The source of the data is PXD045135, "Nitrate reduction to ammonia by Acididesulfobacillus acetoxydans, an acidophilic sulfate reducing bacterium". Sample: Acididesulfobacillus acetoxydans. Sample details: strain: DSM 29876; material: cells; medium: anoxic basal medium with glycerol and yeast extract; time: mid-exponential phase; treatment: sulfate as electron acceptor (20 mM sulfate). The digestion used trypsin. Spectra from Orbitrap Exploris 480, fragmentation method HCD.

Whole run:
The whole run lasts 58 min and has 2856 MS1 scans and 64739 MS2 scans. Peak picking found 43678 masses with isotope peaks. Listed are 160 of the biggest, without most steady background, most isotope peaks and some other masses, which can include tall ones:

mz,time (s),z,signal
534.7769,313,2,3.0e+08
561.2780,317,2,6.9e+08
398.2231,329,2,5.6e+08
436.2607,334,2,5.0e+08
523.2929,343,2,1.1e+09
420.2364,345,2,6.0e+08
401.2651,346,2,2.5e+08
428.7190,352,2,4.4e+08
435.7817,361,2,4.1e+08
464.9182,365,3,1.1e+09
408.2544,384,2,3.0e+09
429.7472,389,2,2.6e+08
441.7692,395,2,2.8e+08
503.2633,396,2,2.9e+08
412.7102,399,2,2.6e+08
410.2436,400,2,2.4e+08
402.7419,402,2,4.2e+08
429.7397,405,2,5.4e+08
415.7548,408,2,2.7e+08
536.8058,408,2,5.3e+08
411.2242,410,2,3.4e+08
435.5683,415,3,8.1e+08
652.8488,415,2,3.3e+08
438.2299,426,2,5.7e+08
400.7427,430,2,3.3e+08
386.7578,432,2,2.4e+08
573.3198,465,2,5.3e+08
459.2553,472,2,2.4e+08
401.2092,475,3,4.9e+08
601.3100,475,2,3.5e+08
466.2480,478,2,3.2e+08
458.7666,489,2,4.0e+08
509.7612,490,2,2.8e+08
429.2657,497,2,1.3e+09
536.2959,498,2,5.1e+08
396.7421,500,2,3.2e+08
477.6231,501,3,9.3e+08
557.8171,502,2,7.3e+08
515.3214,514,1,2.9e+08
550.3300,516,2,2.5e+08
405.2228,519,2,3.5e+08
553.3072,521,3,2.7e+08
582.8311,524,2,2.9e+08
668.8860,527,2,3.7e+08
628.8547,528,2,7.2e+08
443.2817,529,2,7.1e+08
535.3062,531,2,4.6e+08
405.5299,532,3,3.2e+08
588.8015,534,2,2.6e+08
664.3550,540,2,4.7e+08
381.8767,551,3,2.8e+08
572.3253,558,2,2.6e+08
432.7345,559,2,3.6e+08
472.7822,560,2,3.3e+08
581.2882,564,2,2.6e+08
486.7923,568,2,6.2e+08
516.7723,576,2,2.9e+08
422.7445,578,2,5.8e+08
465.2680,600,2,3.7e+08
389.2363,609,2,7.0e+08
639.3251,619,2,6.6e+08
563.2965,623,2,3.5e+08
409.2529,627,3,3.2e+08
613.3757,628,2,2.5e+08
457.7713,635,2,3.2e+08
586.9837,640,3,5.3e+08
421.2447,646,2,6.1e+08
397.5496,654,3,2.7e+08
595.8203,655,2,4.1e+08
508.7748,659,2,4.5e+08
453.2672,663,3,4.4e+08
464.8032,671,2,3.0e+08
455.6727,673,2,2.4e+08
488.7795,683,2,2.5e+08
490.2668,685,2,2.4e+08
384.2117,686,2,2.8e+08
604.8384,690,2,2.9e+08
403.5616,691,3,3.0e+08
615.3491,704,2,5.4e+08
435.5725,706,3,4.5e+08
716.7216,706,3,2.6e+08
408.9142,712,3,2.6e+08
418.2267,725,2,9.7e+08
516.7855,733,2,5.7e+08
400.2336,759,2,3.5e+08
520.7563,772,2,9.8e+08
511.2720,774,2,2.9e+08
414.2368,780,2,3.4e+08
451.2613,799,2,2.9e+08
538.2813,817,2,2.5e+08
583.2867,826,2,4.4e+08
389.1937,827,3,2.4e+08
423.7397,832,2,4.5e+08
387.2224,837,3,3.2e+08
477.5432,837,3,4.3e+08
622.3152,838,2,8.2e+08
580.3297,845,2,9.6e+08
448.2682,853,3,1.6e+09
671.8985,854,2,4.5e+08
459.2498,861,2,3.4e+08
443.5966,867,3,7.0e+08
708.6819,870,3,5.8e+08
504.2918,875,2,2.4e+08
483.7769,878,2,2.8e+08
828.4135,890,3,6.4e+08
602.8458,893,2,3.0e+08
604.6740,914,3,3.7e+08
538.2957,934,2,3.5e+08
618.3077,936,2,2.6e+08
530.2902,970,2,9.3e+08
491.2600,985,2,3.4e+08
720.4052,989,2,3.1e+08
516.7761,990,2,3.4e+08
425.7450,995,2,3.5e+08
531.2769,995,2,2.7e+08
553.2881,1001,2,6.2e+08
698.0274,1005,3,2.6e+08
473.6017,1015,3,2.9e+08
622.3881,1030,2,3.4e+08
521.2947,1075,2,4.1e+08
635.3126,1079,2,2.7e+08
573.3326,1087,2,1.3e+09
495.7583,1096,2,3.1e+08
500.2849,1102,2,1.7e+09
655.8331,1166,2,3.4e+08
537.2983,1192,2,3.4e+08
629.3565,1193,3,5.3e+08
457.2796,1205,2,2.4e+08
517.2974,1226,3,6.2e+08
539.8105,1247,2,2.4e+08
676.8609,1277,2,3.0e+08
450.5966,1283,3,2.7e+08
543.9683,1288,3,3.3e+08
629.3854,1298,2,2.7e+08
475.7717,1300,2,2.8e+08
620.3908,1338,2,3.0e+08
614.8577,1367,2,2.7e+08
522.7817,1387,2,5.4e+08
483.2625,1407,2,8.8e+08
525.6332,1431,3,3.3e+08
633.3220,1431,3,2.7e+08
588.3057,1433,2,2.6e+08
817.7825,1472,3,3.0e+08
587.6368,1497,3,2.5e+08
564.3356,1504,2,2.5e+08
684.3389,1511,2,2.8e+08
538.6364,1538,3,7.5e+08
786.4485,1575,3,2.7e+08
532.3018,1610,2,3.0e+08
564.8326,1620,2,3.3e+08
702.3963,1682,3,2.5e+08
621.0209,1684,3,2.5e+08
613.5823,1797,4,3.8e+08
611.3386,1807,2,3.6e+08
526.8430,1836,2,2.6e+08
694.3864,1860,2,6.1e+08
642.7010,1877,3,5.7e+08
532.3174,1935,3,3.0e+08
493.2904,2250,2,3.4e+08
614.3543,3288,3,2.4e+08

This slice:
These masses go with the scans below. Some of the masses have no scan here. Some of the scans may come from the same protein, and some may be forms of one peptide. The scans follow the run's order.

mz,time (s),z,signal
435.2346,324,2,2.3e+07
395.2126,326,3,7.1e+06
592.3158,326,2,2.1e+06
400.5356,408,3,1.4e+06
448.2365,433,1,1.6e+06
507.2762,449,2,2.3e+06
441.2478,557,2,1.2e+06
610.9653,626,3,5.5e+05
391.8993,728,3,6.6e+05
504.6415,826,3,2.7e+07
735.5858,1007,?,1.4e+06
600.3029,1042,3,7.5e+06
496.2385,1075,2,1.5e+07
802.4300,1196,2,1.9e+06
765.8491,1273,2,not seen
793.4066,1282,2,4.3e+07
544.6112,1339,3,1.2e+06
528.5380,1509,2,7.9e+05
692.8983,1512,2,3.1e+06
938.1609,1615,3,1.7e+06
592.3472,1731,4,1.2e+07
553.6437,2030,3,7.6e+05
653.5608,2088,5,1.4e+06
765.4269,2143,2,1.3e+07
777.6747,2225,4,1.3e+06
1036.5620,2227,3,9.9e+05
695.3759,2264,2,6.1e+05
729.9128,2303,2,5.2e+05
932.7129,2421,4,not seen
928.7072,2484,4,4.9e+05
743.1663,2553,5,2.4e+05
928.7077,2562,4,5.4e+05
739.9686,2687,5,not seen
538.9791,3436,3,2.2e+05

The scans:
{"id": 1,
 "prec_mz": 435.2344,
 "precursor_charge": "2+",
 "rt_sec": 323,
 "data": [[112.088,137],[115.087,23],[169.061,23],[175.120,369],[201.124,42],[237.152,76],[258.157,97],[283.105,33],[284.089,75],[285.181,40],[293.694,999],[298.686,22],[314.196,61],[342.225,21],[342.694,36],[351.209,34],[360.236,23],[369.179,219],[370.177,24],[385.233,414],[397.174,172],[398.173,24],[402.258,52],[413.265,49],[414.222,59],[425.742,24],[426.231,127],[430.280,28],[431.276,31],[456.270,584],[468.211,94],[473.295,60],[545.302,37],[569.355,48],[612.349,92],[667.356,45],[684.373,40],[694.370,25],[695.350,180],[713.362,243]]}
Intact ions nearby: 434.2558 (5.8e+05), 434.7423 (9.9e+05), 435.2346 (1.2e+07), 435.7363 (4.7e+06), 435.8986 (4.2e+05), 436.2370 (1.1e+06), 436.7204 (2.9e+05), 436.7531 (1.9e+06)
Interpreted peaks:
y1: 175.120
y3: 402.258
y4: 473.295
y4 2+: 237.152
y5 2+: 293.694
y6 2+: 351.209
b2: 169.061
b3: 284.089
b4: 397.174
b5: 468.211
b7: 695.350
y2-NH3: 314.196
y3-NH3: 385.233
y4-NH3: 456.270
y5-NH3: 569.355
y5-NH3 2+: 285.181
y6-NH3 2+: 342.694
a4: 369.179
a7: 667.356
precursor-H2O 2+: 426.231
immonium R-NH3: 112.088
Plausible peptides:
  [Gln->pyro-Glu]-QGDLAARR [99%]
From: Large ribosomal subunit protein bL17 (rplQ, A0A8S0W6V1)

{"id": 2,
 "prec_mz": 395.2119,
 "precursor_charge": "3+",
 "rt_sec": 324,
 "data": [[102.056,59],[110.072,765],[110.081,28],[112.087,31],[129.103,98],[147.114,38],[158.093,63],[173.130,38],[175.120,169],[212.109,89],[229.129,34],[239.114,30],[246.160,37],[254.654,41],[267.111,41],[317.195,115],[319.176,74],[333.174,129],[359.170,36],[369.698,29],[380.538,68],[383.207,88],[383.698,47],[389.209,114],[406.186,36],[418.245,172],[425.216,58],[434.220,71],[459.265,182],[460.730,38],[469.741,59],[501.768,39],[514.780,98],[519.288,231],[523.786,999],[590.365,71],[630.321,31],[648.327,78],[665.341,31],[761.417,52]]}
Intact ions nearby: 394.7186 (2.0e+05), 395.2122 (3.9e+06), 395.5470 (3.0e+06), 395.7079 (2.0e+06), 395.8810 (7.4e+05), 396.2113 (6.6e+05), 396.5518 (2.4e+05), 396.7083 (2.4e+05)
Interpreted peaks:
y1: 175.120
y2: 246.160
y3: 317.195
y4: 418.245
y5: 519.288
y6: 648.327
y7: 761.417
y8 2+: 459.265
y9 2+: 523.786
b2: 267.111
b3 2+: 212.109
b5: 665.341
b5 2+: 333.174
b6 2+: 383.698
b7 2+: 434.220
b8 2+: 469.741
y1-NH3: 158.093
y2-NH3: 229.129
y6-H2O: 630.321
y9-H2O 2+: 514.780
b3-NH3: 406.186
b7-H2O 2+: 425.216
b8-H2O 2+: 460.730
a2: 239.114
precursor-H2O 3+: 389.209
immonium E: 102.056
immonium H: 110.072
immonium R-NH3: 112.087
Plausible peptides:
  HERIETTAAR [99%]
From: Large ribosomal subunit protein bL17 (rplQ, A0A8S0W6V1)

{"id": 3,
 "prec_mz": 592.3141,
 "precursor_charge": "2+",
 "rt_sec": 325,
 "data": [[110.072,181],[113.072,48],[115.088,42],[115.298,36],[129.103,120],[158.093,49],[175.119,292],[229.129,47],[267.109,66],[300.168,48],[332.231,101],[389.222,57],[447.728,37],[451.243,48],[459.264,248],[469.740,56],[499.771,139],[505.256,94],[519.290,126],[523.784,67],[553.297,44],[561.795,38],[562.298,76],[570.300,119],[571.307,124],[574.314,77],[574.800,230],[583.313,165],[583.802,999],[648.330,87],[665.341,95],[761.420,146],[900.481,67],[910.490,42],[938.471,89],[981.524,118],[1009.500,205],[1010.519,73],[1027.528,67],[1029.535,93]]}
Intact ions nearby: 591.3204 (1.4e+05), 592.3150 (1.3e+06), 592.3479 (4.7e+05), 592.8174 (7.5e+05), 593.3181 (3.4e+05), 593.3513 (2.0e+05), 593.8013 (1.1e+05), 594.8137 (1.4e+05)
The same neutral mass as scan 2, in a different charge state and at about the same time. Shared peaks include scan 2's b5, b8 2+, y1, y5, y6, y7, y8 2+ and y9 2+.
Interpreted peaks:
y1: 175.119
y5: 519.290
y6: 648.330
y7: 761.420
y8 2+: 459.264
y9 2+: 523.784
b2: 267.109
b5: 665.341
b8: 938.471
b8 2+: 469.740
b9: 1009.500
b9 2+: 505.256
y1-NH3: 158.093
y2-NH3: 229.129
y3-NH3: 300.168
y8-NH3: 900.481
y9-NH3: 1029.535
precursor-H2O 2+: 583.313
precursor-NH3 2+: 583.802
immonium H: 110.072
Plausible peptides:
  HERIETTAAR [99%]
From: Large ribosomal subunit protein bL17 (rplQ, A0A8S0W6V1)

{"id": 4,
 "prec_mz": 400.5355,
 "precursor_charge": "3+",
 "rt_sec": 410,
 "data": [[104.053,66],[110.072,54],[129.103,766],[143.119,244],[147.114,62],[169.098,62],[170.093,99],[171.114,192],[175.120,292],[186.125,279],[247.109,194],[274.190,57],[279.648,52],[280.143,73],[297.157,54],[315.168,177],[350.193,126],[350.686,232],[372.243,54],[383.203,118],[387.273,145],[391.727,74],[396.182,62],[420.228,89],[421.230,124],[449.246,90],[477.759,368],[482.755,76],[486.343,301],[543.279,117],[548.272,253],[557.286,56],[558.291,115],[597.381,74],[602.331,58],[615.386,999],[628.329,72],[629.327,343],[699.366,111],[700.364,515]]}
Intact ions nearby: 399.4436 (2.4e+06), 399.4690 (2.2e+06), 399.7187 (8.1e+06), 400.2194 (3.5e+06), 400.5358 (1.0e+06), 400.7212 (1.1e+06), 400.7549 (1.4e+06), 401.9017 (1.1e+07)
Interpreted peaks:
y1: 175.120
y7 2+: 449.246
y8 2+: 477.759
y9 2+: 543.279
immonium M: 104.053
immonium H: 110.072
Plausible peptides:
  NMGHRNAMLR [80%]
From: Large ribosomal subunit protein bL17 (rplQ, A0A8S0W6V1), if the peptide is right

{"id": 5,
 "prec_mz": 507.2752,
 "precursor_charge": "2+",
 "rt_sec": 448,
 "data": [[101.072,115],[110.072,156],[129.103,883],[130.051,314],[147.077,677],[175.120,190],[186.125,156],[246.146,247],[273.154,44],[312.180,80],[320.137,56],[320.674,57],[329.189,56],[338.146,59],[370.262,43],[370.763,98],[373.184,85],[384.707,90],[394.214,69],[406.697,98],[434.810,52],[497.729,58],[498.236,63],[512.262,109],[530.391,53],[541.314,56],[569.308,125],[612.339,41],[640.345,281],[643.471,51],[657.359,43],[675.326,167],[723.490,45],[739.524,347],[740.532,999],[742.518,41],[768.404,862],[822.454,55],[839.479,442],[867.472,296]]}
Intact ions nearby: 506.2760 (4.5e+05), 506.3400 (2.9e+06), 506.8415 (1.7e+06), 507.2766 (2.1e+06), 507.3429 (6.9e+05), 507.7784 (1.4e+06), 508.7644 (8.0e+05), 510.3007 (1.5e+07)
Interpreted peaks:
y1: 147.077
y2: 246.146
b3: 373.184
b5: 569.308
b6: 640.345
b6 2+: 320.674
b7: 768.404
b7 2+: 384.707
b8: 867.472
y1-NH3: 130.051
a5: 541.314
a8: 839.479
immonium Q: 101.072
Plausible peptides:
  SERPVAQVQ [99%]
From: Large ribosomal subunit protein bL27 (rpmA, A0A8S0WDP5)

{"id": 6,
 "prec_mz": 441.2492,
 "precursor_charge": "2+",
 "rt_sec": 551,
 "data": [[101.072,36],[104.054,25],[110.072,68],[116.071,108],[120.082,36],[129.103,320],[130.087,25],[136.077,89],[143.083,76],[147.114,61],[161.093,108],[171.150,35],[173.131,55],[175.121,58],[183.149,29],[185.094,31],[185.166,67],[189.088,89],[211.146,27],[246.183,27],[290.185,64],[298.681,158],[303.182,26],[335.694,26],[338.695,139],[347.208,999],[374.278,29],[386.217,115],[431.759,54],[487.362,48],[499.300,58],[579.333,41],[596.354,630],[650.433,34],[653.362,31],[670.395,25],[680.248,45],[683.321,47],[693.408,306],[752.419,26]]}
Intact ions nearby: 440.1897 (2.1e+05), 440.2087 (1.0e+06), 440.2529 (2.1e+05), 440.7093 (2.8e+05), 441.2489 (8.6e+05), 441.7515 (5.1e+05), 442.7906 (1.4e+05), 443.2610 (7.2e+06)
Interpreted peaks:
y3: 386.217
y4: 499.300
y5: 596.354
y5 2+: 298.681
y6: 693.408
y6 2+: 347.208
b2: 189.088
y5-NH3: 579.333
y6-NH3 2+: 338.695
a2: 161.093
internal PL-CO: 183.149
internal PL: 211.146
Plausible peptides:
  STPPLPRN [98%]
From: ATPase associated with various cellular activities AAA 3 (DEACI_1641, A0A8S0W2T7)

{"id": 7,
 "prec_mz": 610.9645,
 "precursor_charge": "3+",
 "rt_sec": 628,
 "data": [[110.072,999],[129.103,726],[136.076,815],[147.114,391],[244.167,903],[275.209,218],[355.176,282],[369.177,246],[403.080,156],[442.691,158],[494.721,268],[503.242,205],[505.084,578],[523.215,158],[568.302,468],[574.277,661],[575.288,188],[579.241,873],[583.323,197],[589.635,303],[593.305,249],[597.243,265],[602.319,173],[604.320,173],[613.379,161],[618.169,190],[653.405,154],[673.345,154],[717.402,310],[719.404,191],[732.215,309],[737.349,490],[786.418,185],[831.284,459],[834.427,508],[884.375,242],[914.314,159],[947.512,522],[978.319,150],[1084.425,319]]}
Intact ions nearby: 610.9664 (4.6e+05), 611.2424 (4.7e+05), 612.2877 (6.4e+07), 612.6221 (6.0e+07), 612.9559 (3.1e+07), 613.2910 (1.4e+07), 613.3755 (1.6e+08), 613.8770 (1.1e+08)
Interpreted peaks:
y1: 147.114
y2: 275.209
y6: 719.404
y7: 834.427
y8: 947.512
b4: 503.242
b5: 574.277
b6: 737.349
b6 2+: 369.177
b7: 884.375
b7 2+: 442.691
y1-H2O: 129.103
b6-CH4SO: 673.345
precursor-CH4SO 3+: 589.635
immonium Y: 136.076
Plausible peptides:
  RQAM[Oxidation]AYM[Oxidation]LDEDTVKK [99%]
From: Large ribosomal subunit protein bL17 (rplQ, A0A8S0W6V1)

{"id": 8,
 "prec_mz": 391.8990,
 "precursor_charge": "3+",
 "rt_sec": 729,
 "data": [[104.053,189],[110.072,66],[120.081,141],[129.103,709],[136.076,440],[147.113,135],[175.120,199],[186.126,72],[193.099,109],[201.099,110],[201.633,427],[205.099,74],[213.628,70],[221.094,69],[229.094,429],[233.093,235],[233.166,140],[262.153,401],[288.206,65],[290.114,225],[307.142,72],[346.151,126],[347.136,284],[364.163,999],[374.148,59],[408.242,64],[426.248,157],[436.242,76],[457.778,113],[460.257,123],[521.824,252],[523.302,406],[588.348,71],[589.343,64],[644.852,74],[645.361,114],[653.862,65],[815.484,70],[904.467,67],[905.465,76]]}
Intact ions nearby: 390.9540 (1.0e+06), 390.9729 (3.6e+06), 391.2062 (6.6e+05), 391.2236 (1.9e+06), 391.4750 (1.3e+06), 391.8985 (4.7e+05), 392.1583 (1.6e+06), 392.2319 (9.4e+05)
Interpreted peaks:
y1: 175.120
y4: 460.257
y5: 588.348
y7: 815.484
y7 2+: 408.242
y8 2+: 457.778
y9 2+: 521.824
immonium M: 104.053
Plausible peptides:
  MKVNLKDVAR [90%]
From: LacI-type HTH domain protein (DEACI_1351, A0A8S0VWM2)

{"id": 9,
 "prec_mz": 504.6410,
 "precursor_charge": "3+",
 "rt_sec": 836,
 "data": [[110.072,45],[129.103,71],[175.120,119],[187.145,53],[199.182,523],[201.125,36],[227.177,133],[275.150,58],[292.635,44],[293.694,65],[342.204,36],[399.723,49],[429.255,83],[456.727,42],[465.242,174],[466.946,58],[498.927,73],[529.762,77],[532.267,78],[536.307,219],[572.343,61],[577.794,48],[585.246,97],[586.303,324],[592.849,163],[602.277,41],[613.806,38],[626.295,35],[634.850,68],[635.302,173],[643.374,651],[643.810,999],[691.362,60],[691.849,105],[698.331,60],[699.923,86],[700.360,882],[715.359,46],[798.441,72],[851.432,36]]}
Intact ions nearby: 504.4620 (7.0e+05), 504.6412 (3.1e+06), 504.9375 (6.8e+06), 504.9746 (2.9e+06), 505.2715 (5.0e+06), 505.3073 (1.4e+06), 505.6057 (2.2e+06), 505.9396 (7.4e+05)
Interpreted peaks:
y1: 175.120
y5 2+: 293.694
y10 2+: 536.307
y11 2+: 592.849
y12 2+: 643.374
y12 3+: 429.255
y13 2+: 699.923
y13 3+: 466.946
b2: 227.177
y6-H2O 2+: 342.204
a2: 199.182
Plausible peptides:
  LITLGKQGDLAARR [90%]
From: Large ribosomal subunit protein bL17 (rplQ, A0A8S0W6V1)
Likely also present: QAMRDIPEGPVTAK, 3+, precursor 504.94. Ions: y6 572.343, b5 602.277, b6 715.359, y8 798.441

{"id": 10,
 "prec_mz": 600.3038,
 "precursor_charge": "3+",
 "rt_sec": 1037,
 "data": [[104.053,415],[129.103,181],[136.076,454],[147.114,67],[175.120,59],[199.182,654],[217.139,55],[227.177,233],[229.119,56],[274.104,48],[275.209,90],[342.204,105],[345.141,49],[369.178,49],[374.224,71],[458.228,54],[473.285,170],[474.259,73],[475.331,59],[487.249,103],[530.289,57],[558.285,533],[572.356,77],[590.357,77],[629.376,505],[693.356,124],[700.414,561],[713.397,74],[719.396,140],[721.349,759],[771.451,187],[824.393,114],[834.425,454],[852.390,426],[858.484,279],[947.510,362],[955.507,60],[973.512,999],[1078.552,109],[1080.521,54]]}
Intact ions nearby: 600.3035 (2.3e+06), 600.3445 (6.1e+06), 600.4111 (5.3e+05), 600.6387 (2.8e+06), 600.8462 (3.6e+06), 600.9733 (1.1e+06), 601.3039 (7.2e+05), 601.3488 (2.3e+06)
Compared with scan 7, the neutral mass is about 31.98 Da lighter. The peaks in common include that scan's y1, y2, y6, y7 and y8. Shifted by that mass: scan 7's b7 to 852.390.
Interpreted peaks:
y1: 147.114
y2: 275.209
y4: 475.331
y5: 590.357
y6: 719.396
y7: 834.425
y8: 947.510
y8 2+: 474.259
y9: 1078.552
b4: 487.249
b5: 558.285
b6: 721.349
b7: 852.390
y1-H2O: 129.103
a5: 530.289
a6: 693.356
a7: 824.393
internal LD: 229.119
immonium M: 104.053
immonium Y: 136.076
Plausible peptides:
  RQAMAYMLDEDTVKK [99%]
From: Large ribosomal subunit protein bL17 (rplQ, A0A8S0W6V1)
Likely also present: LIDSAAGVVAQR, 2+, precursor 600.34. Ions: y1 175.120, b2 227.177, b3 342.204, y4 473.285, y5 572.356, y6 629.376, y7 700.414, y8 771.451, y9 858.484, y10 973.512

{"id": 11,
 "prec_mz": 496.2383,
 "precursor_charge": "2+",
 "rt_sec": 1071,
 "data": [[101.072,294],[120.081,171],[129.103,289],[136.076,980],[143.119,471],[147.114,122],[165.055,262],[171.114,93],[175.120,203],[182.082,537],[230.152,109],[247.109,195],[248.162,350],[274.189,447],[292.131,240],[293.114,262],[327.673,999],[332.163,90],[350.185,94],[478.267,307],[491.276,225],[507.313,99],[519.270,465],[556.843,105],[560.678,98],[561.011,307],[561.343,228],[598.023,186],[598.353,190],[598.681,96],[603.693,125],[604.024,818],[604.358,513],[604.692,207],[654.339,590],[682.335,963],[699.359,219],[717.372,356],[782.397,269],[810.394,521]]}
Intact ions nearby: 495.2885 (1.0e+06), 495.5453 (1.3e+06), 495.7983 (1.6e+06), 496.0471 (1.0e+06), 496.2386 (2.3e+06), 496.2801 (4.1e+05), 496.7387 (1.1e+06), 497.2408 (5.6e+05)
Interpreted peaks:
y1: 182.082
b5: 519.270
b6: 682.335
b7: 810.394
y2-H2O: 292.131
y2-NH3: 293.114
a5: 491.276
a6: 654.339
a7: 782.397
immonium Q: 101.072
immonium F: 120.081
immonium Y: 136.076
Plausible peptides:
  TGRGFYQY [90%]
From: 3-hydroxybutyryl-CoA dehydrogenase (DEACI_1117, A0A8S0WMD1)

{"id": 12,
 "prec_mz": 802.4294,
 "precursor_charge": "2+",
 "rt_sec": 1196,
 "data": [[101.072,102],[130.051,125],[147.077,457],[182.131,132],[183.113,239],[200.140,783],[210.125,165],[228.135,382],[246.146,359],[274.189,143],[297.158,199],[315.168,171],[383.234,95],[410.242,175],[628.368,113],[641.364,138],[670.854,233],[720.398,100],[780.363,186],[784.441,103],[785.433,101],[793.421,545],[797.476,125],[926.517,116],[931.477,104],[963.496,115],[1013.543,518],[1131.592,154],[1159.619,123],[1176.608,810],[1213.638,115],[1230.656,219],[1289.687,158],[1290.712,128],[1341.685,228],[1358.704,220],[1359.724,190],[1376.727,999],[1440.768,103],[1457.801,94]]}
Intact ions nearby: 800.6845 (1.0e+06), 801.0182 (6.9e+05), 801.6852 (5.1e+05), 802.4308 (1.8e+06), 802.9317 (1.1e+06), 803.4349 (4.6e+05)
Relative to scan 5, this peptide measures about 590.31 Da heavier. Shared peaks include that scan's y1 and y2. Shifted by that mass: that scan's b3 to 963.496 (b8 here), b5 to 1159.619 (b10 here), b6 to 1230.656 (b11 here), b7 to 1358.704 (b12 here), b8 to 1457.801 (b13 here).
Interpreted peaks:
y1: 147.077
y2: 246.146
y6: 641.364
y7: 797.476
y8: 926.517
y9: 1013.543
y10: 1176.608
y11: 1289.687
y12: 1376.727
b2: 228.135
b3: 315.168
b8: 963.496
b10: 1159.619
b11: 1230.656
b12: 1358.704
b13: 1457.801
y1-NH3: 130.051
b2-H2O: 210.125
b3-H2O: 297.158
b4-H2O: 410.242
b11-NH3: 1213.638
b12-NH3: 1341.685
b12-H2O 2+: 670.854
b13-NH3: 1440.768
b13-H2O 2+: 720.398
a1: 101.072
a2: 200.140
precursor-H2O 2+: 793.421
Plausible peptides:
  QVSIYSERPVAQVQ [99%]
From: Large ribosomal subunit protein bL27 (rpmA, A0A8S0WDP5)

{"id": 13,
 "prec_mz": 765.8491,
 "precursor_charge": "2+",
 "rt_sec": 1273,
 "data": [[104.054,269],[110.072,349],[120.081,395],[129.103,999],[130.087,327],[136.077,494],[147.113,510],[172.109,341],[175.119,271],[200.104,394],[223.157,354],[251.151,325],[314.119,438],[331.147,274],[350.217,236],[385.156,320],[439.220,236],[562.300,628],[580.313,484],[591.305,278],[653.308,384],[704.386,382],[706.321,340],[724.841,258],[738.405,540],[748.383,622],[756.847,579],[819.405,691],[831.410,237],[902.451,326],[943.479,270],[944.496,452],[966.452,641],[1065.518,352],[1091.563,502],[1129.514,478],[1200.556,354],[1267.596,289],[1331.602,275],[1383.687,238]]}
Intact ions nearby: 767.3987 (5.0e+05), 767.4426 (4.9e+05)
Interpreted peaks:
y1: 147.113
y5: 591.305
y6: 706.321
y7: 819.405
y8: 966.452
y9: 1129.514
y10: 1200.556
y11: 1331.602
b2: 200.104
b3: 331.147
y1-H2O: 129.103
y1-NH3: 130.087
y8-CH4SO: 902.451
y9-CH4SO: 1065.518
y11-CH4SO: 1267.596
b3-NH3: 314.119
b4-NH3: 385.156
a2: 172.109
precursor-H2O 2+: 756.847
immonium M: 104.054
immonium Y: 136.077
Plausible peptides:
  QAMAYM[Oxidation]LDEDTVK [99%]
From: Large ribosomal subunit protein bL17 (rplQ, A0A8S0W6V1)

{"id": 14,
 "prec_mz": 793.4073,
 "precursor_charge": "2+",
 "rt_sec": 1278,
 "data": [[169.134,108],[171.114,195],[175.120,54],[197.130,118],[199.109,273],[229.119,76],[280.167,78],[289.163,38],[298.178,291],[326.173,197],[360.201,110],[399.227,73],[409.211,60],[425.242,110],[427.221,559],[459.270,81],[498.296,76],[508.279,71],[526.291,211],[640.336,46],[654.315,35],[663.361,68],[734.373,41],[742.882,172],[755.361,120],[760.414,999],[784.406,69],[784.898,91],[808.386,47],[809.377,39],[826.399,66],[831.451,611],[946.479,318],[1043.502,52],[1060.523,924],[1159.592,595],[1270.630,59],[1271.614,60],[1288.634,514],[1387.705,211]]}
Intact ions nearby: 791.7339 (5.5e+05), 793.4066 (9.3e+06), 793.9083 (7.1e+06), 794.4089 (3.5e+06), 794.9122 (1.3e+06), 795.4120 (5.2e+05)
Interpreted peaks:
y1: 175.120
y2: 289.163
y3: 360.201
y4: 459.270
y6: 663.361
y7: 760.414
y8: 831.451
y9: 946.479
y10: 1060.523
y11: 1159.592
y12: 1288.634
y13: 1387.705
y14 2+: 742.882
b2: 199.109
b3: 298.178
b4: 427.221
b5: 526.291
b6: 640.336
b7: 755.361
b8: 826.399
y10-NH3: 1043.502
y12-H2O: 1270.630
y12-NH3: 1271.614
y14-NH3 2+: 734.373
b3-H2O: 280.167
b4-H2O: 409.211
b5-H2O: 508.279
b8-H2O: 808.386
b8-NH3: 809.377
a2: 171.114
a4: 399.227
a5: 498.296
precursor-H2O 2+: 784.406
precursor-NH3 2+: 784.898
internal PV-CO: 169.134
internal PV: 197.130
internal VE: 229.119
internal PVE: 326.173
internal PVEV: 425.242
internal PVEVND: 654.315
Plausible peptides:
  TPVEVNDAPGFVANR [99%]
From: 3-hydroxybutyryl-CoA dehydrogenase (DEACI_1117, A0A8S0WMD1)

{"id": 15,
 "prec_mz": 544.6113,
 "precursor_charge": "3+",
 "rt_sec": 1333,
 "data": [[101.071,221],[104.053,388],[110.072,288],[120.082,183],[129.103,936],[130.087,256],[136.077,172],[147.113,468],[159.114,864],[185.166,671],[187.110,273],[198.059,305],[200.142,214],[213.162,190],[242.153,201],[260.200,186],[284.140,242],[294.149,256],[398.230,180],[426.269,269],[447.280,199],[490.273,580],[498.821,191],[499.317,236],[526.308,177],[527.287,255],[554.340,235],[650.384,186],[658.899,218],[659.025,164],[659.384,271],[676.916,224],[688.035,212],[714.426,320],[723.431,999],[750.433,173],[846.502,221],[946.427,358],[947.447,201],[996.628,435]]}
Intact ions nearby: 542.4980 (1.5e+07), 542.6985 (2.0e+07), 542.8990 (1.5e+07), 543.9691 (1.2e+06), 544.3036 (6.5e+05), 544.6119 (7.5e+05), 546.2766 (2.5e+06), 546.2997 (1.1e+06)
Interpreted peaks:
y1: 147.113
y2: 294.149
y4: 490.273
b2: 213.162
b8: 946.427
y1-H2O: 129.103
y1-NH3: 130.087
a2: 185.166
immonium M: 104.053
immonium H: 110.072
immonium F: 120.082
Plausible peptides:
  VIGMHFM[Oxidation]NPVPVM[Oxidation]K [55%]
  VIGM[Oxidation]HFMNPVPVM[Oxidation]K [35%]
These differ only in where the modification sits.
From: 3-hydroxybutyryl-CoA dehydrogenase (DEACI_1117, A0A8S0WMD1)

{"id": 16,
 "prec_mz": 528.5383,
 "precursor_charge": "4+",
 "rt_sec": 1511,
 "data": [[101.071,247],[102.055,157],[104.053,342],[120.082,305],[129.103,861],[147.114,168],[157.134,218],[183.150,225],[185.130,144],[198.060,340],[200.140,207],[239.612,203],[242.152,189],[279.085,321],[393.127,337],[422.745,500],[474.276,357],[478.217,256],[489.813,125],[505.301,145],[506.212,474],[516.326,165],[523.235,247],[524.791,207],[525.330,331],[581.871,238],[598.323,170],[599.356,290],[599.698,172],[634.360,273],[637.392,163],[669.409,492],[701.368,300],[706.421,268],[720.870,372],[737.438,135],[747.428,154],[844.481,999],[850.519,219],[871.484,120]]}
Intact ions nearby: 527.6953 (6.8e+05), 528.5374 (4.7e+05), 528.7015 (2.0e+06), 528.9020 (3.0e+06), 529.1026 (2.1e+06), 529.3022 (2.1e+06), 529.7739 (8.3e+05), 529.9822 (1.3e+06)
Interpreted peaks:
y1: 147.114
y4: 474.276
b9 2+: 524.791
b10 2+: 598.323
b12 2+: 720.870
y1-H2O: 129.103
b6-NH3: 706.421
immonium E: 102.055
immonium M: 104.053
immonium F: 120.082
Plausible peptides:
  RPEKVIGMHFMNPVPVMK picked at isotope +1 [85%]
From: 3-hydroxybutyryl-CoA dehydrogenase (DEACI_1117, A0A8S0WMD1)

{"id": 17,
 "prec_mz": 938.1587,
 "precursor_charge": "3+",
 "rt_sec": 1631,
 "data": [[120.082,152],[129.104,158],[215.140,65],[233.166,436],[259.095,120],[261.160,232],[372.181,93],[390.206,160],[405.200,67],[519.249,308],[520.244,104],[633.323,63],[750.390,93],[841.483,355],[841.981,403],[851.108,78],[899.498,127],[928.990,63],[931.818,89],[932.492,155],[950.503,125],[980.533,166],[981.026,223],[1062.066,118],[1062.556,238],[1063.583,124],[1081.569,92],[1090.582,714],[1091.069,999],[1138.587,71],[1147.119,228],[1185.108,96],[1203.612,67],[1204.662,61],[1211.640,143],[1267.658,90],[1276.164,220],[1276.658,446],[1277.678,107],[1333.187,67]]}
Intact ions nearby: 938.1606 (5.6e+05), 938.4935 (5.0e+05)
Interpreted peaks: nothing assigned
Plausible peptides: unidentified

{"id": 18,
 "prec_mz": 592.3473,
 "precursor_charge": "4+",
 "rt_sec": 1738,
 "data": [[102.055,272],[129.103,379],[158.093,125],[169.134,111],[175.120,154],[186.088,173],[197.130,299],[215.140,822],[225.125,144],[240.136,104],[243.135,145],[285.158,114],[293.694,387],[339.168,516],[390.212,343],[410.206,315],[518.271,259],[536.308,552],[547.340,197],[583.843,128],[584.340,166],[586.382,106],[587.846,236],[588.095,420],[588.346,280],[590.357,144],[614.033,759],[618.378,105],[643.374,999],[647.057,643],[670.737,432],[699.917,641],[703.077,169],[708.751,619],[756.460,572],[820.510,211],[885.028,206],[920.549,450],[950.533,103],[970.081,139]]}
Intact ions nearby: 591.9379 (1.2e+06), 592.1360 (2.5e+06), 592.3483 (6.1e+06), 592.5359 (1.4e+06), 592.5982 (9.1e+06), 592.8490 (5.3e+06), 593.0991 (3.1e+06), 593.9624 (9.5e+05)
Compared with scan 9, this peptide measures about 854.46 Da heavier. Shared peaks include that scan's y1, y5 2+, y10 2+, y12 2+ and y13 2+.
Interpreted peaks:
y1: 175.120
y5: 586.382
y5 2+: 293.694
y10 2+: 536.308
y12 2+: 643.374
y13 2+: 699.917
y14 2+: 756.460
y15 2+: 820.510
y15 3+: 547.340
y16 2+: 885.028
y16 3+: 590.357
y17 2+: 920.549
y17 3+: 614.033
y18 2+: 970.081
y18 3+: 647.057
y19 3+: 670.737
y20 3+: 708.751
b2: 243.135
y1-NH3: 158.093
y11-H2O 2+: 583.843
y11-NH3 2+: 584.340
b2-H2O: 225.125
b3-H2O: 339.168
b4-H2O: 410.206
b9-H2O: 950.533
a1: 102.055
a2: 215.140
precursor-H2O 4+: 587.846
precursor-NH3 4+: 588.095
internal NA: 186.088
internal NAV: 285.158
precursor-NH3 4+ 13C: 588.346
Plausible peptides:
  ELNAVAEKLITLGKQGDLAARR [99%]
From: Large ribosomal subunit protein bL17 (rplQ, A0A8S0W6V1)

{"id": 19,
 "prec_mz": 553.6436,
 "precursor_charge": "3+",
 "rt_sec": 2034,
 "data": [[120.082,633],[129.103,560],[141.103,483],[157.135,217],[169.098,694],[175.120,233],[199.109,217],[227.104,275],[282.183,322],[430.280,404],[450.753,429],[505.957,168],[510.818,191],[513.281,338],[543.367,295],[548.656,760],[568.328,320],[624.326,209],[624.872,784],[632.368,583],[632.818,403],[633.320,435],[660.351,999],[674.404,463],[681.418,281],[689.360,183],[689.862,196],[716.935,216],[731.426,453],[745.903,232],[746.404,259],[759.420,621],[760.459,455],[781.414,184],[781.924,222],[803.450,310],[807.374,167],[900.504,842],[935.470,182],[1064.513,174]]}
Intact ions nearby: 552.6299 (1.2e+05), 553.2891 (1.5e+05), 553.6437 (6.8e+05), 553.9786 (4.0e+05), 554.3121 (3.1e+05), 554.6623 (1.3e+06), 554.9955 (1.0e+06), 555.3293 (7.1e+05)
Interpreted peaks:
y1: 175.120
y4: 430.280
y5: 543.367
y6: 674.404
y7: 803.450
y8: 900.504
y8 2+: 450.753
b4: 513.281
b5: 660.351
b6: 759.420
a6: 731.426
immonium F: 120.082
Plausible peptides:
  RNEIFVPEMLIAAR [99%]
From: Cobalamin (Vitamin B12)-binding domain protein (DEACI_1352, A0A8S0WN45)

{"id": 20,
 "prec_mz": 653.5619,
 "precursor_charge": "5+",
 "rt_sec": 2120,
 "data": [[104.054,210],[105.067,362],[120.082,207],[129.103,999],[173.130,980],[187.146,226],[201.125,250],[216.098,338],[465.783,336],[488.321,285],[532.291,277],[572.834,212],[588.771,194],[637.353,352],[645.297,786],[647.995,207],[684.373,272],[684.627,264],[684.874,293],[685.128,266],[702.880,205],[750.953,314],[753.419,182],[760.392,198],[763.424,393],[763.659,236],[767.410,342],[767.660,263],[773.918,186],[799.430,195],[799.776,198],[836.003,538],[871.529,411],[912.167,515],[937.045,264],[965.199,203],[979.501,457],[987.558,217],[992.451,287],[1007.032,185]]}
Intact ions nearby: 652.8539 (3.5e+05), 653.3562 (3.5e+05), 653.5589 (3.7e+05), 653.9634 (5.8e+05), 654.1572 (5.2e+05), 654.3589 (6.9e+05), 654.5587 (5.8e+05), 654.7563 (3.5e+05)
Interpreted peaks:
y7 2+: 465.783
y9 2+: 572.834
y10 2+: 637.353
y11 2+: 702.880
y12 2+: 760.392
y16 2+: 979.501
y23 3+: 912.167
b2: 216.098
immonium M: 104.054
immonium F: 120.082
Plausible peptides:
  SQSVKPPELVIKPVQNDMEVDIPEFLRR [90%]
From: Cell division protein FtsZ (ftsZ, A0A8S0WHS3)

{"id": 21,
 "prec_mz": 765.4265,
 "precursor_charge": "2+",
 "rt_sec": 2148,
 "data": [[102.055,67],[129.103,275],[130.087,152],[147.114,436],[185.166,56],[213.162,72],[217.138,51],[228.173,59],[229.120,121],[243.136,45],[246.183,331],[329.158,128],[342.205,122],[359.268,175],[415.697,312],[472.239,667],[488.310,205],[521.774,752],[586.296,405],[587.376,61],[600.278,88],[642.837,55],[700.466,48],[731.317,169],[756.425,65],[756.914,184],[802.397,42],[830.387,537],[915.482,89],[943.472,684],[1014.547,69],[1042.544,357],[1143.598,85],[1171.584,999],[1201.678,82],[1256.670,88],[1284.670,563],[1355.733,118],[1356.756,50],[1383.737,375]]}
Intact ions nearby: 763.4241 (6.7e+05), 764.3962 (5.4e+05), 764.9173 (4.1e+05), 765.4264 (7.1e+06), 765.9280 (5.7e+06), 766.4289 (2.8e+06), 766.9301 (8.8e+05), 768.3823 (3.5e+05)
Interpreted peaks:
y1: 147.114
y2: 246.183
y3: 359.268
y4: 488.310
y5: 587.376
y6: 700.466
b3: 329.158
b6: 600.278
b7: 731.317
b8: 830.387
b8 2+: 415.697
b9: 943.472
b9 2+: 472.239
b10: 1042.544
b10 2+: 521.774
b11: 1171.584
b11 2+: 586.296
b12: 1284.670
b12 2+: 642.837
b13: 1383.737
y1-H2O: 129.103
y1-NH3: 130.087
y2-H2O: 228.173
y13-H2O: 1355.733
a8: 802.397
a9: 915.482
a10: 1014.547
a12: 1256.670
precursor-H2O 2+: 756.425
precursor-NH3 2+: 756.914
internal VL-CO: 185.166
internal VL: 213.162
internal VE: 229.120
internal EL: 243.136
internal LVE: 342.205
immonium E: 102.055
Plausible peptides:
  RGDAAEMVLVELVK [99%]
From: Large ribosomal subunit protein bL17 (rplQ, A0A8S0W6V1)

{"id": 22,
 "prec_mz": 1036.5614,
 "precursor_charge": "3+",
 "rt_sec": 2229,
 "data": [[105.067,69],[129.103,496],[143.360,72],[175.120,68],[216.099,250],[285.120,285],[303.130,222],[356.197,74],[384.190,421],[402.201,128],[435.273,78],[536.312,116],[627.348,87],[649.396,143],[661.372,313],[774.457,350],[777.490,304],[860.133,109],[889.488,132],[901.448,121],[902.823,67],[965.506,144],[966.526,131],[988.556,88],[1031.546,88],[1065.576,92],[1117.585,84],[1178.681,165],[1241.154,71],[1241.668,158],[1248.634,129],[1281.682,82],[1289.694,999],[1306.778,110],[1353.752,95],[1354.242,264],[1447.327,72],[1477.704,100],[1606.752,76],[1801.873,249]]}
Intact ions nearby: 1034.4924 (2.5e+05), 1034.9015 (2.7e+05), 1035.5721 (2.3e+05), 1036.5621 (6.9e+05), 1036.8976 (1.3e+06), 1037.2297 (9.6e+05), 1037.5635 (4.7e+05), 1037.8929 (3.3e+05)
Interpreted peaks:
y1: 175.120
y3: 435.273
y5: 661.372
y6: 774.457
y7: 889.488
y8: 988.556
y9: 1117.585
y10: 1248.634
y12: 1477.704
y15: 1801.873
y15 2+: 901.448
y16 2+: 965.506
y21 2+: 1241.154
y22 2+: 1289.694
y23 2+: 1353.752
b2: 216.099
b3: 303.130
b4: 402.201
b6: 627.348
b9: 966.526
b10: 1065.576
b11: 1178.681
b12: 1306.778
b3-H2O: 285.120
b4-H2O: 384.190
internal PPELV: 536.312
internal PPELVI: 649.396
y23 2+ 13C: 1354.242
Plausible peptides:
  SQSVKPPELVIKPVQNDMEVDIPEFLR [99%]
From: Cell division protein FtsZ (ftsZ, A0A8S0WHS3)

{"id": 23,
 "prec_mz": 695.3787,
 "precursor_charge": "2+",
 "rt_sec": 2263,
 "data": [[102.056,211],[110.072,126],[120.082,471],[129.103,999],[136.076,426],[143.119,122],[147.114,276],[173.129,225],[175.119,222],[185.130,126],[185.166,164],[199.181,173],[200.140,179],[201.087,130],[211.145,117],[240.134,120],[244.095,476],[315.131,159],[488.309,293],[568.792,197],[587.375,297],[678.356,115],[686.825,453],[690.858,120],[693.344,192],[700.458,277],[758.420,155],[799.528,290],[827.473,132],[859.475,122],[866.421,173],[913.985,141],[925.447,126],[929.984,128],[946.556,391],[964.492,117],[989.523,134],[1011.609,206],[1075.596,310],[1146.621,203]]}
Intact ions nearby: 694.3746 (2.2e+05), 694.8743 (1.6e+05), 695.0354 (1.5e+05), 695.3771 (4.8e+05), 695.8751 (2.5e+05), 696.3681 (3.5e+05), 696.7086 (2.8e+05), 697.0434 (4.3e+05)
Compared with scan 21, the neutral mass is about 140.10 Da lighter. Recurring here: that scan's y1, y4, y5 and y6.
Interpreted peaks:
y1: 147.114
y4: 488.309
y5: 587.375
y6: 700.458
y7: 799.528
y8: 946.556
y9: 1075.596
b3: 244.095
b4: 315.131
y1-H2O: 129.103
y9-CH4SO: 1011.609
immonium E: 102.056
Plausible peptides:
  GDAAEM[Oxidation]VLVELVK [90%]
From: Large ribosomal subunit protein bL17 (rplQ, A0A8S0W6V1)

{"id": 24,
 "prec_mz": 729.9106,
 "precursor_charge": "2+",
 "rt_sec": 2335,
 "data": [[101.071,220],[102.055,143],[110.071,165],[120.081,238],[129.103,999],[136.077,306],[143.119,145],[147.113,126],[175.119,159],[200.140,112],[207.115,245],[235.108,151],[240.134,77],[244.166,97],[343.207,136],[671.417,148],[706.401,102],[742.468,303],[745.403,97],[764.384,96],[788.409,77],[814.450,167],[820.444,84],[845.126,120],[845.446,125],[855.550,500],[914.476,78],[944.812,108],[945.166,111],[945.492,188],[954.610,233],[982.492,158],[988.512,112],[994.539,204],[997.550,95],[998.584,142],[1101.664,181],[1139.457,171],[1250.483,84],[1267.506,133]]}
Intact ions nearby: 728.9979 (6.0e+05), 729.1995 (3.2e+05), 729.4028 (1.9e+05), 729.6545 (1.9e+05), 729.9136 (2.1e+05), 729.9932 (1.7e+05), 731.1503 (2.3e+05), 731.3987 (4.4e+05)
Interpreted peaks:
y1: 175.119
y6: 671.417
y7: 742.468
y8: 855.550
y9: 954.610
y10: 1101.664
b8: 788.409
immonium Q: 101.071
immonium F: 120.081
Plausible peptides:
  GDGQFVLAGNIIVR [90%]
From: Large ribosomal subunit protein bL27 (rpmA, A0A8S0WDP5)

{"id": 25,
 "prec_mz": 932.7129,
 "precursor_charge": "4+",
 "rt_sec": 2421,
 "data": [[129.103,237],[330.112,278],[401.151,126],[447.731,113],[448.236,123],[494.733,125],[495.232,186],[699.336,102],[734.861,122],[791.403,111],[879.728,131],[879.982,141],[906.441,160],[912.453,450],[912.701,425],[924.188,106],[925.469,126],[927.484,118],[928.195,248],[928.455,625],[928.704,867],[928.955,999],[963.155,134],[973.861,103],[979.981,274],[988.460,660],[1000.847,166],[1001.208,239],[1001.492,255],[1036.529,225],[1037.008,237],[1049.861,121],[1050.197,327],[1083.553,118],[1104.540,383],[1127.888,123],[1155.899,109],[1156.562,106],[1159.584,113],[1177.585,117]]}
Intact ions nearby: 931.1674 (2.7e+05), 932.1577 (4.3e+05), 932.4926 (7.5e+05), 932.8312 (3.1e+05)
Interpreted peaks:
y8 2+: 447.731
y12 2+: 699.336
y13 2+: 734.861
y14 2+: 791.403
y16 2+: 906.441
y17 2+: 979.981
y18 2+: 1036.529
y25 3+: 963.155
y26 3+: 1000.847
y27 3+: 1049.861
y29 3+: 1127.888
b3-NH3: 330.112
b4-NH3: 401.151
precursor-H2O 4+: 928.195
precursor-NH3 4+: 928.455
internal AYM[Oxidation]L: 495.232
y8 2+ 13C: 448.236
precursor-NH3 4+ 13C: 928.704
precursor-NH3 4+ 13C2: 928.955
y27 3+ 13C: 1050.197
Plausible peptides:
  QAM[Oxidation]AYM[Oxidation]LDEDTVKKLFETIAPQYDGRQGGYTR [90%]
From: Large ribosomal subunit protein bL17 (rplQ, A0A8S0W6V1)

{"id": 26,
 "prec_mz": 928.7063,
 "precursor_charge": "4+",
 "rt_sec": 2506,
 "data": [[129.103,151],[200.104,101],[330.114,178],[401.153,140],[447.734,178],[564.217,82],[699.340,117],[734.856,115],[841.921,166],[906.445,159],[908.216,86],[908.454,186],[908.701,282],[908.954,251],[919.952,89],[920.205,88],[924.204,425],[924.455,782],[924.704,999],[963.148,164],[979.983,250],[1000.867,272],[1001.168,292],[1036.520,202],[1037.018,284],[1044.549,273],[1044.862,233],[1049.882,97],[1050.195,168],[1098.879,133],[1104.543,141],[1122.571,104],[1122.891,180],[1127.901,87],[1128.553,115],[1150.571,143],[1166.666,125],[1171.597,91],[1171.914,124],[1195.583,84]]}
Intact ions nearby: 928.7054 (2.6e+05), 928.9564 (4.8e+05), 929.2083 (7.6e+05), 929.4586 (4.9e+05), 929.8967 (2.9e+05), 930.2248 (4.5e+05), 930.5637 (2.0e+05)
Compared with scan 25, this peptide measures about 16.03 Da lighter. Recurring here: that scan's y8 2+, y12 2+, y13 2+, y16 2+, y17 2+, y18 2+ and y25 3+.
Interpreted peaks:
y8 2+: 447.734
y12 2+: 699.340
y13 2+: 734.856
y15 2+: 841.921
y16 2+: 906.445
y17 2+: 979.983
y18 2+: 1036.520
y25 3+: 963.148
y28 3+: 1098.879
b2: 200.104
b19 2+: 1122.571
b3-NH3: 330.114
b4-NH3: 401.153
b5-NH3: 564.217
precursor-H2O 4+: 924.204
precursor-NH3 4+: 924.455
precursor-NH3 4+ 13C: 924.704
y18 2+ 13C: 1037.018
Plausible peptides:
  QAM[Oxidation]AYMLDEDTVKKLFETIAPQYDGRQGGYTR [90%]
From: Large ribosomal subunit protein bL17 (rplQ, A0A8S0W6V1)

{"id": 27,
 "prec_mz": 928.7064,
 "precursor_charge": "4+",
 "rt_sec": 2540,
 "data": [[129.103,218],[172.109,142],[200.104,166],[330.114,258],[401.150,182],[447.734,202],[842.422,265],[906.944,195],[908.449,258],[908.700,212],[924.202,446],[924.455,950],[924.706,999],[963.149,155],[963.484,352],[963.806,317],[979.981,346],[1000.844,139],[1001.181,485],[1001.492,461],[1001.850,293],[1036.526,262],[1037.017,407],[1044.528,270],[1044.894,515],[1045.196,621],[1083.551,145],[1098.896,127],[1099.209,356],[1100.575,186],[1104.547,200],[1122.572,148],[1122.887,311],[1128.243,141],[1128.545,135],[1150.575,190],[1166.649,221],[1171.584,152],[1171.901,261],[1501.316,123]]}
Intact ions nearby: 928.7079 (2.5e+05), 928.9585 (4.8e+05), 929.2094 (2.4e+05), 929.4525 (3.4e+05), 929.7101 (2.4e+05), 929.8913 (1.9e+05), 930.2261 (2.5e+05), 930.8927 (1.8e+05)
The same precursor as scan 26. Recurring here: scan 26's b2, b19 2+, y8 2+, y17 2+, y18 2+, y25 3+ and y28 3+.
Interpreted peaks:
y8 2+: 447.734
y17 2+: 979.981
y18 2+: 1036.526
y19 2+: 1100.575
y25 3+: 963.149
y26 3+: 1000.844
y27 3+: 1044.528
y28 3+: 1098.896
y30 3+: 1171.584
b2: 200.104
b19 2+: 1122.572
b3-NH3: 330.114
b4-NH3: 401.150
a2: 172.109
precursor-H2O 4+: 924.202
precursor-NH3 4+: 924.455
precursor-NH3 4+ 13C: 924.706
y25 3+ 13C: 963.484
y26 3+ 13C: 1001.181
Plausible peptides:
  QAM[Oxidation]AYMLDEDTVKKLFETIAPQYDGRQGGYTR [85%]
  QAMAYM[Oxidation]LDEDTVKKLFETIAPQYDGRQGGYTR [5%]
These differ only in where the modification sits.
From: Large ribosomal subunit protein bL17 (rplQ, A0A8S0W6V1)

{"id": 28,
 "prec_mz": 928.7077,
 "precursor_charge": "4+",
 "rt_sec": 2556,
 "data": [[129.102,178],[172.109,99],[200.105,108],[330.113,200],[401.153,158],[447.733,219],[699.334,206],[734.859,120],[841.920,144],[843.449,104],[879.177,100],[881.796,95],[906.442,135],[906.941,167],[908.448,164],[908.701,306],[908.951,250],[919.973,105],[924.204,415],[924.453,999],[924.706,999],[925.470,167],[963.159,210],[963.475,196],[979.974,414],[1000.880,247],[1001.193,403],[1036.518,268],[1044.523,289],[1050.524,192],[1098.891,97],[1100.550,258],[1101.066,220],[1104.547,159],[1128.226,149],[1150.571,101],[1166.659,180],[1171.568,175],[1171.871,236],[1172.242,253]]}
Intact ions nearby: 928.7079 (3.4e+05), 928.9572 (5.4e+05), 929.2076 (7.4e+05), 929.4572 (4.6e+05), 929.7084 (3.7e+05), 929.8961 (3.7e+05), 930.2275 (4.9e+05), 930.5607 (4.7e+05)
Same precursor as scan 27 and at about the same time. Shared peaks include that scan's b2, y8 2+, y17 2+, y18 2+, y25 3+, y27 3+, y28 3+ and y30 3+.
Interpreted peaks:
y8 2+: 447.733
y12 2+: 699.334
y13 2+: 734.859
y15 2+: 841.920
y16 2+: 906.442
y17 2+: 979.974
y18 2+: 1036.518
y19 2+: 1100.550
y22 3+: 843.449
y23 3+: 881.796
y25 3+: 963.159
y27 3+: 1044.523
y28 3+: 1098.891
y30 3+: 1171.568
b2: 200.105
b3-NH3: 330.113
b4-NH3: 401.153
a2: 172.109
precursor-H2O 4+: 924.204
precursor-NH3 4+: 924.453
y16 2+ 13C: 906.941
precursor-NH3 4+ 13C: 924.706
Plausible peptides:
  QAM[Oxidation]AYMLDEDTVKKLFETIAPQYDGRQGGYTR [85%]
From: Large ribosomal subunit protein bL17 (rplQ, A0A8S0W6V1)

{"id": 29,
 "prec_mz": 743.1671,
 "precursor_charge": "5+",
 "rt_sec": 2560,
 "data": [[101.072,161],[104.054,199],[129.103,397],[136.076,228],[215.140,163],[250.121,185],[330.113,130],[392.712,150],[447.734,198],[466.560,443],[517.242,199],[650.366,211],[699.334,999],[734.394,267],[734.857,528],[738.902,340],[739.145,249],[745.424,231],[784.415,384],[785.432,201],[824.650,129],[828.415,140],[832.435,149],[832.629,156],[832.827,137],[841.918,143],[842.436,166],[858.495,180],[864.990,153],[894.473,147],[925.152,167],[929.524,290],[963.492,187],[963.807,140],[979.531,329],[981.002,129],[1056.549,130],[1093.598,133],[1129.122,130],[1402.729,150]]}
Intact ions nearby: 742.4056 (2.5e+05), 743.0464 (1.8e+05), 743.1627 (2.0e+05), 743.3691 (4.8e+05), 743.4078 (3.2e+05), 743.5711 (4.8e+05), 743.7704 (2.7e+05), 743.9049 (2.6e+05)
Interpreted peaks:
y8: 894.473
y8 2+: 447.734
y12 2+: 699.334
y12 3+: 466.560
y13 2+: 734.857
y15 2+: 841.918
b3-NH3: 330.113
b5-CH4SO: 517.242
a1: 101.072
immonium M: 104.054
immonium Y: 136.076
Plausible peptides:
  QAM[Oxidation]AYMLDEDTVKKLFETIAPQYDGRQGGYTR [50%]
  QAMAYM[Oxidation]LDEDTVKKLFETIAPQYDGRQGGYTR [10%]
These differ only in where the modification sits.
From: Large ribosomal subunit protein bL17 (rplQ, A0A8S0W6V1), if the peptide is right

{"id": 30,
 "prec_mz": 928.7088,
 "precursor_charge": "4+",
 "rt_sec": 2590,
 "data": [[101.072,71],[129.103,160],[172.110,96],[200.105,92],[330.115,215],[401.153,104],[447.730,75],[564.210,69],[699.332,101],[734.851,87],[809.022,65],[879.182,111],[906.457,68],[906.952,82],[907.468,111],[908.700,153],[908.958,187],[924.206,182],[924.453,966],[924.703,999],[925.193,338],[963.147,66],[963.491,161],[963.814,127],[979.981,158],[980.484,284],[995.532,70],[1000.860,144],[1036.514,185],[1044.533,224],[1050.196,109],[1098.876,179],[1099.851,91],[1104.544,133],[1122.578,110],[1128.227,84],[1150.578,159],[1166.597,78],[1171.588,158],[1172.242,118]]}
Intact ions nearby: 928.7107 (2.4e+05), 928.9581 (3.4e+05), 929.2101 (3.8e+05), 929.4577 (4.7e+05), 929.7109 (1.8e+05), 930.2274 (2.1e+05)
Same precursor as scan 28. Shared peaks include that scan's y12 2+, y13 2+, y17 2+, y18 2+, y25 3+, y27 3+, y28 3+ and y30 3+.
Interpreted peaks:
y8 2+: 447.730
y12 2+: 699.332
y13 2+: 734.851
y17 2+: 979.981
y18 2+: 1036.514
y25 3+: 963.147
y26 3+: 1000.860
y27 3+: 1044.533
y28 3+: 1098.876
y30 3+: 1171.588
b2: 200.105
b3-NH3: 330.115
b4-NH3: 401.153
b5-NH3: 564.210
a1: 101.072
a2: 172.110
precursor-H2O 4+: 924.206
precursor-NH3 4+: 924.453
precursor-NH3 4+ 13C: 924.703
y17 2+ 13C: 980.484
Plausible peptides:
  QAM[Oxidation]AYMLDEDTVKKLFETIAPQYDGRQGGYTR [90%]
From: Large ribosomal subunit protein bL17 (rplQ, A0A8S0W6V1)

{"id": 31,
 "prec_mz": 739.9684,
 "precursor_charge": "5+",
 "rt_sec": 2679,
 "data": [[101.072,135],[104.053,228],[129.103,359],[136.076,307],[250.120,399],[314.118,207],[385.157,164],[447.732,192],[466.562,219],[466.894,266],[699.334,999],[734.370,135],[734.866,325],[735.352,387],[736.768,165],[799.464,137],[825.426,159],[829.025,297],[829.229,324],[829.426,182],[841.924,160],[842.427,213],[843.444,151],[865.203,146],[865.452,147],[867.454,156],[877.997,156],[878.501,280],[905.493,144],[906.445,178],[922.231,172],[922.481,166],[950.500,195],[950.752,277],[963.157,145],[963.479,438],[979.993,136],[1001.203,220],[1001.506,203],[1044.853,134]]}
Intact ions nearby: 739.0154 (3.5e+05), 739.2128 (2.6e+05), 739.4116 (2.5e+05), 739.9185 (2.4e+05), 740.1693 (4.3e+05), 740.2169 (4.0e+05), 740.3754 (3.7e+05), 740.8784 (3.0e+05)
Against scan 26, this peptide measures about 15.99 Da lighter. Shared peaks include scan 26's y8 2+, y12 2+, y13 2+, y15 2+, y16 2+, y17 2+ and y25 3+.
Interpreted peaks:
y8 2+: 447.732
y12 2+: 699.334
y12 3+: 466.562
y13 2+: 734.866
y15 2+: 841.924
y16 2+: 906.445
y17 2+: 979.993
y22 3+: 843.444
y25 3+: 963.157
b3-NH3: 314.118
b4-NH3: 385.157
a1: 101.072
immonium M: 104.053
immonium Y: 136.076
y12 3+ 13C: 466.894
y15 2+ 13C: 842.427
Plausible peptides:
  QAMAYMLDEDTVKKLFETIAPQYDGRQGGYTR [60%]
From: Large ribosomal subunit protein bL17 (rplQ, A0A8S0W6V1), if the peptide is right

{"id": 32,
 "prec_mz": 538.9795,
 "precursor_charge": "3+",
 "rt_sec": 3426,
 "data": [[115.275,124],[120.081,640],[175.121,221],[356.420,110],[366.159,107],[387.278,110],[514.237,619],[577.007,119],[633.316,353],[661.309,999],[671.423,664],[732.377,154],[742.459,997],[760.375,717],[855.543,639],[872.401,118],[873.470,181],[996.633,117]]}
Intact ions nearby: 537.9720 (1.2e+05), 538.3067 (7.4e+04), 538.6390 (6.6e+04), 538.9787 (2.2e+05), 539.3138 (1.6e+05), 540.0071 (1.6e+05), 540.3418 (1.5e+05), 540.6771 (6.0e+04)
Compared with scan 24, the neutral mass is about 156.11 Da heavier. Recurring here: scan 24's y1, y6, y7 and y8.
Interpreted peaks:
y1: 175.121
y3: 387.278
y6: 671.423
y7: 742.459
y8: 855.543
b5: 514.237
b6: 661.309
b7: 760.375
b8: 873.470
a6: 633.316
a7: 732.377
immonium F: 120.081
Plausible peptides:
  RGDGQFVLAGNIIVR [99%]
From: Large ribosomal subunit protein bL27 (rpmA, A0A8S0WDP5)

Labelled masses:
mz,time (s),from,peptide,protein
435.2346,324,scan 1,[Gln->pyro-Glu]-QGDLAARR,rplQ
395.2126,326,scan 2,HERIETTAAR,rplQ
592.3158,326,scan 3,HERIETTAAR,rplQ
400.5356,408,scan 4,NMGHRNAMLR (uncertain),"rplQ, if the peptide is right"
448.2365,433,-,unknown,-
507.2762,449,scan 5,SERPVAQVQ,rpmA
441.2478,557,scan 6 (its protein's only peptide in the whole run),STPPLPRN,ATPase associated with various cellular activities AAA 3 (A0A8S0W2T7) (rests on one peptide)
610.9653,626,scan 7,RQAM[Oxidation]AYM[Oxidation]LDEDTVKK,rplQ
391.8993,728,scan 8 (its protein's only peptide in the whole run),MKVNLKDVAR,LacI-type HTH domain protein (A0A8S0VWM2) (rests on one peptide)
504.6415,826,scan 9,LITLGKQGDLAARR,rplQ
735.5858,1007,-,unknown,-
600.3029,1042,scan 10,RQAMAYMLDEDTVKK,rplQ
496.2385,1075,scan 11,TGRGFYQY,3-hydroxybutyryl-CoA dehydrogenase (A0A8S0WMD1)
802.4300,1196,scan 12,QVSIYSERPVAQVQ,rpmA
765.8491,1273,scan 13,QAMAYM[Oxidation]LDEDTVK,rplQ
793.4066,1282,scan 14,TPVEVNDAPGFVANR,3-hydroxybutyryl-CoA dehydrogenase (A0A8S0WMD1)
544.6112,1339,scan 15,VIGMHFM[Oxidation]NPVPVM[Oxidation]K (site uncertain),3-hydroxybutyryl-CoA dehydrogenase (A0A8S0WMD1)
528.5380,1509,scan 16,RPEKVIGMHFMNPVPVMK picked at isotope +1,3-hydroxybutyryl-CoA dehydrogenase (A0A8S0WMD1)
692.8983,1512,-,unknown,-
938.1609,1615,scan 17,unknown,-
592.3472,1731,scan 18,ELNAVAEKLITLGKQGDLAARR,rplQ
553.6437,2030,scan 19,RNEIFVPEMLIAAR,Cobalamin (Vitamin B12)-binding domain protein (A0A8S0WN45)
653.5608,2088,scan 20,SQSVKPPELVIKPVQNDMEVDIPEFLRR,ftsZ
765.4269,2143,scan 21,RGDAAEMVLVELVK,rplQ
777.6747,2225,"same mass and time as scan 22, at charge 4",SQSVKPPELVIKPVQNDMEVDIPEFLR,ftsZ
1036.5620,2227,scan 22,SQSVKPPELVIKPVQNDMEVDIPEFLR,ftsZ
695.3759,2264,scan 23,GDAAEM[Oxidation]VLVELVK,rplQ
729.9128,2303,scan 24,GDGQFVLAGNIIVR,rpmA
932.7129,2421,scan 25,QAM[Oxidation]AYM[Oxidation]LDEDTVKKLFETIAPQYDGRQGGYTR,rplQ
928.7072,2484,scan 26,QAM[Oxidation]AYMLDEDTVKKLFETIAPQYDGRQGGYTR,rplQ
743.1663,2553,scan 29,QAM[Oxidation]AYMLDEDTVKKLFETIAPQYDGRQGGYTR (only a guess),"rplQ, if the peptide is right"
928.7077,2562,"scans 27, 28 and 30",QAM[Oxidation]AYMLDEDTVKKLFETIAPQYDGRQGGYTR,rplQ
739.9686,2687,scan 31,QAMAYMLDEDTVKKLFETIAPQYDGRQGGYTR (uncertain),"rplQ, if the peptide is right"
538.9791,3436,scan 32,RGDGQFVLAGNIIVR,rpmA

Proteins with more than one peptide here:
- Scans 1, 2, 3, 7, 9, 10, 13, 18, 21, 23, 25, 26, 27, 28 and 30: 9 peptides of Large ribosomal subunit protein bL17 (rplQ, A0A8S0W6V1). These scans cover residues 27-36, 39-92 and 100-113 of its 113 residues. Scans 4, 29 and 31 may belong here too.
- Scans 5, 12, 24 and 32: 4 peptides of Large ribosomal subunit protein bL27 (rpmA, A0A8S0WDP5). These scans cover residues 33-47 and 86-99 of its 99 residues.
- Scans 11, 14, 15 and 16: 4 peptides of 3-hydroxybutyryl-CoA dehydrogenase (DEACI_1117, A0A8S0WMD1). These scans cover residues 130-147, 175-189 and 272-279 of its 279 residues.
- Scans 20 and 22: 2 peptides of Cell division protein FtsZ (ftsZ, A0A8S0WHS3). These scans cover residues 320-347 of its 349 residues.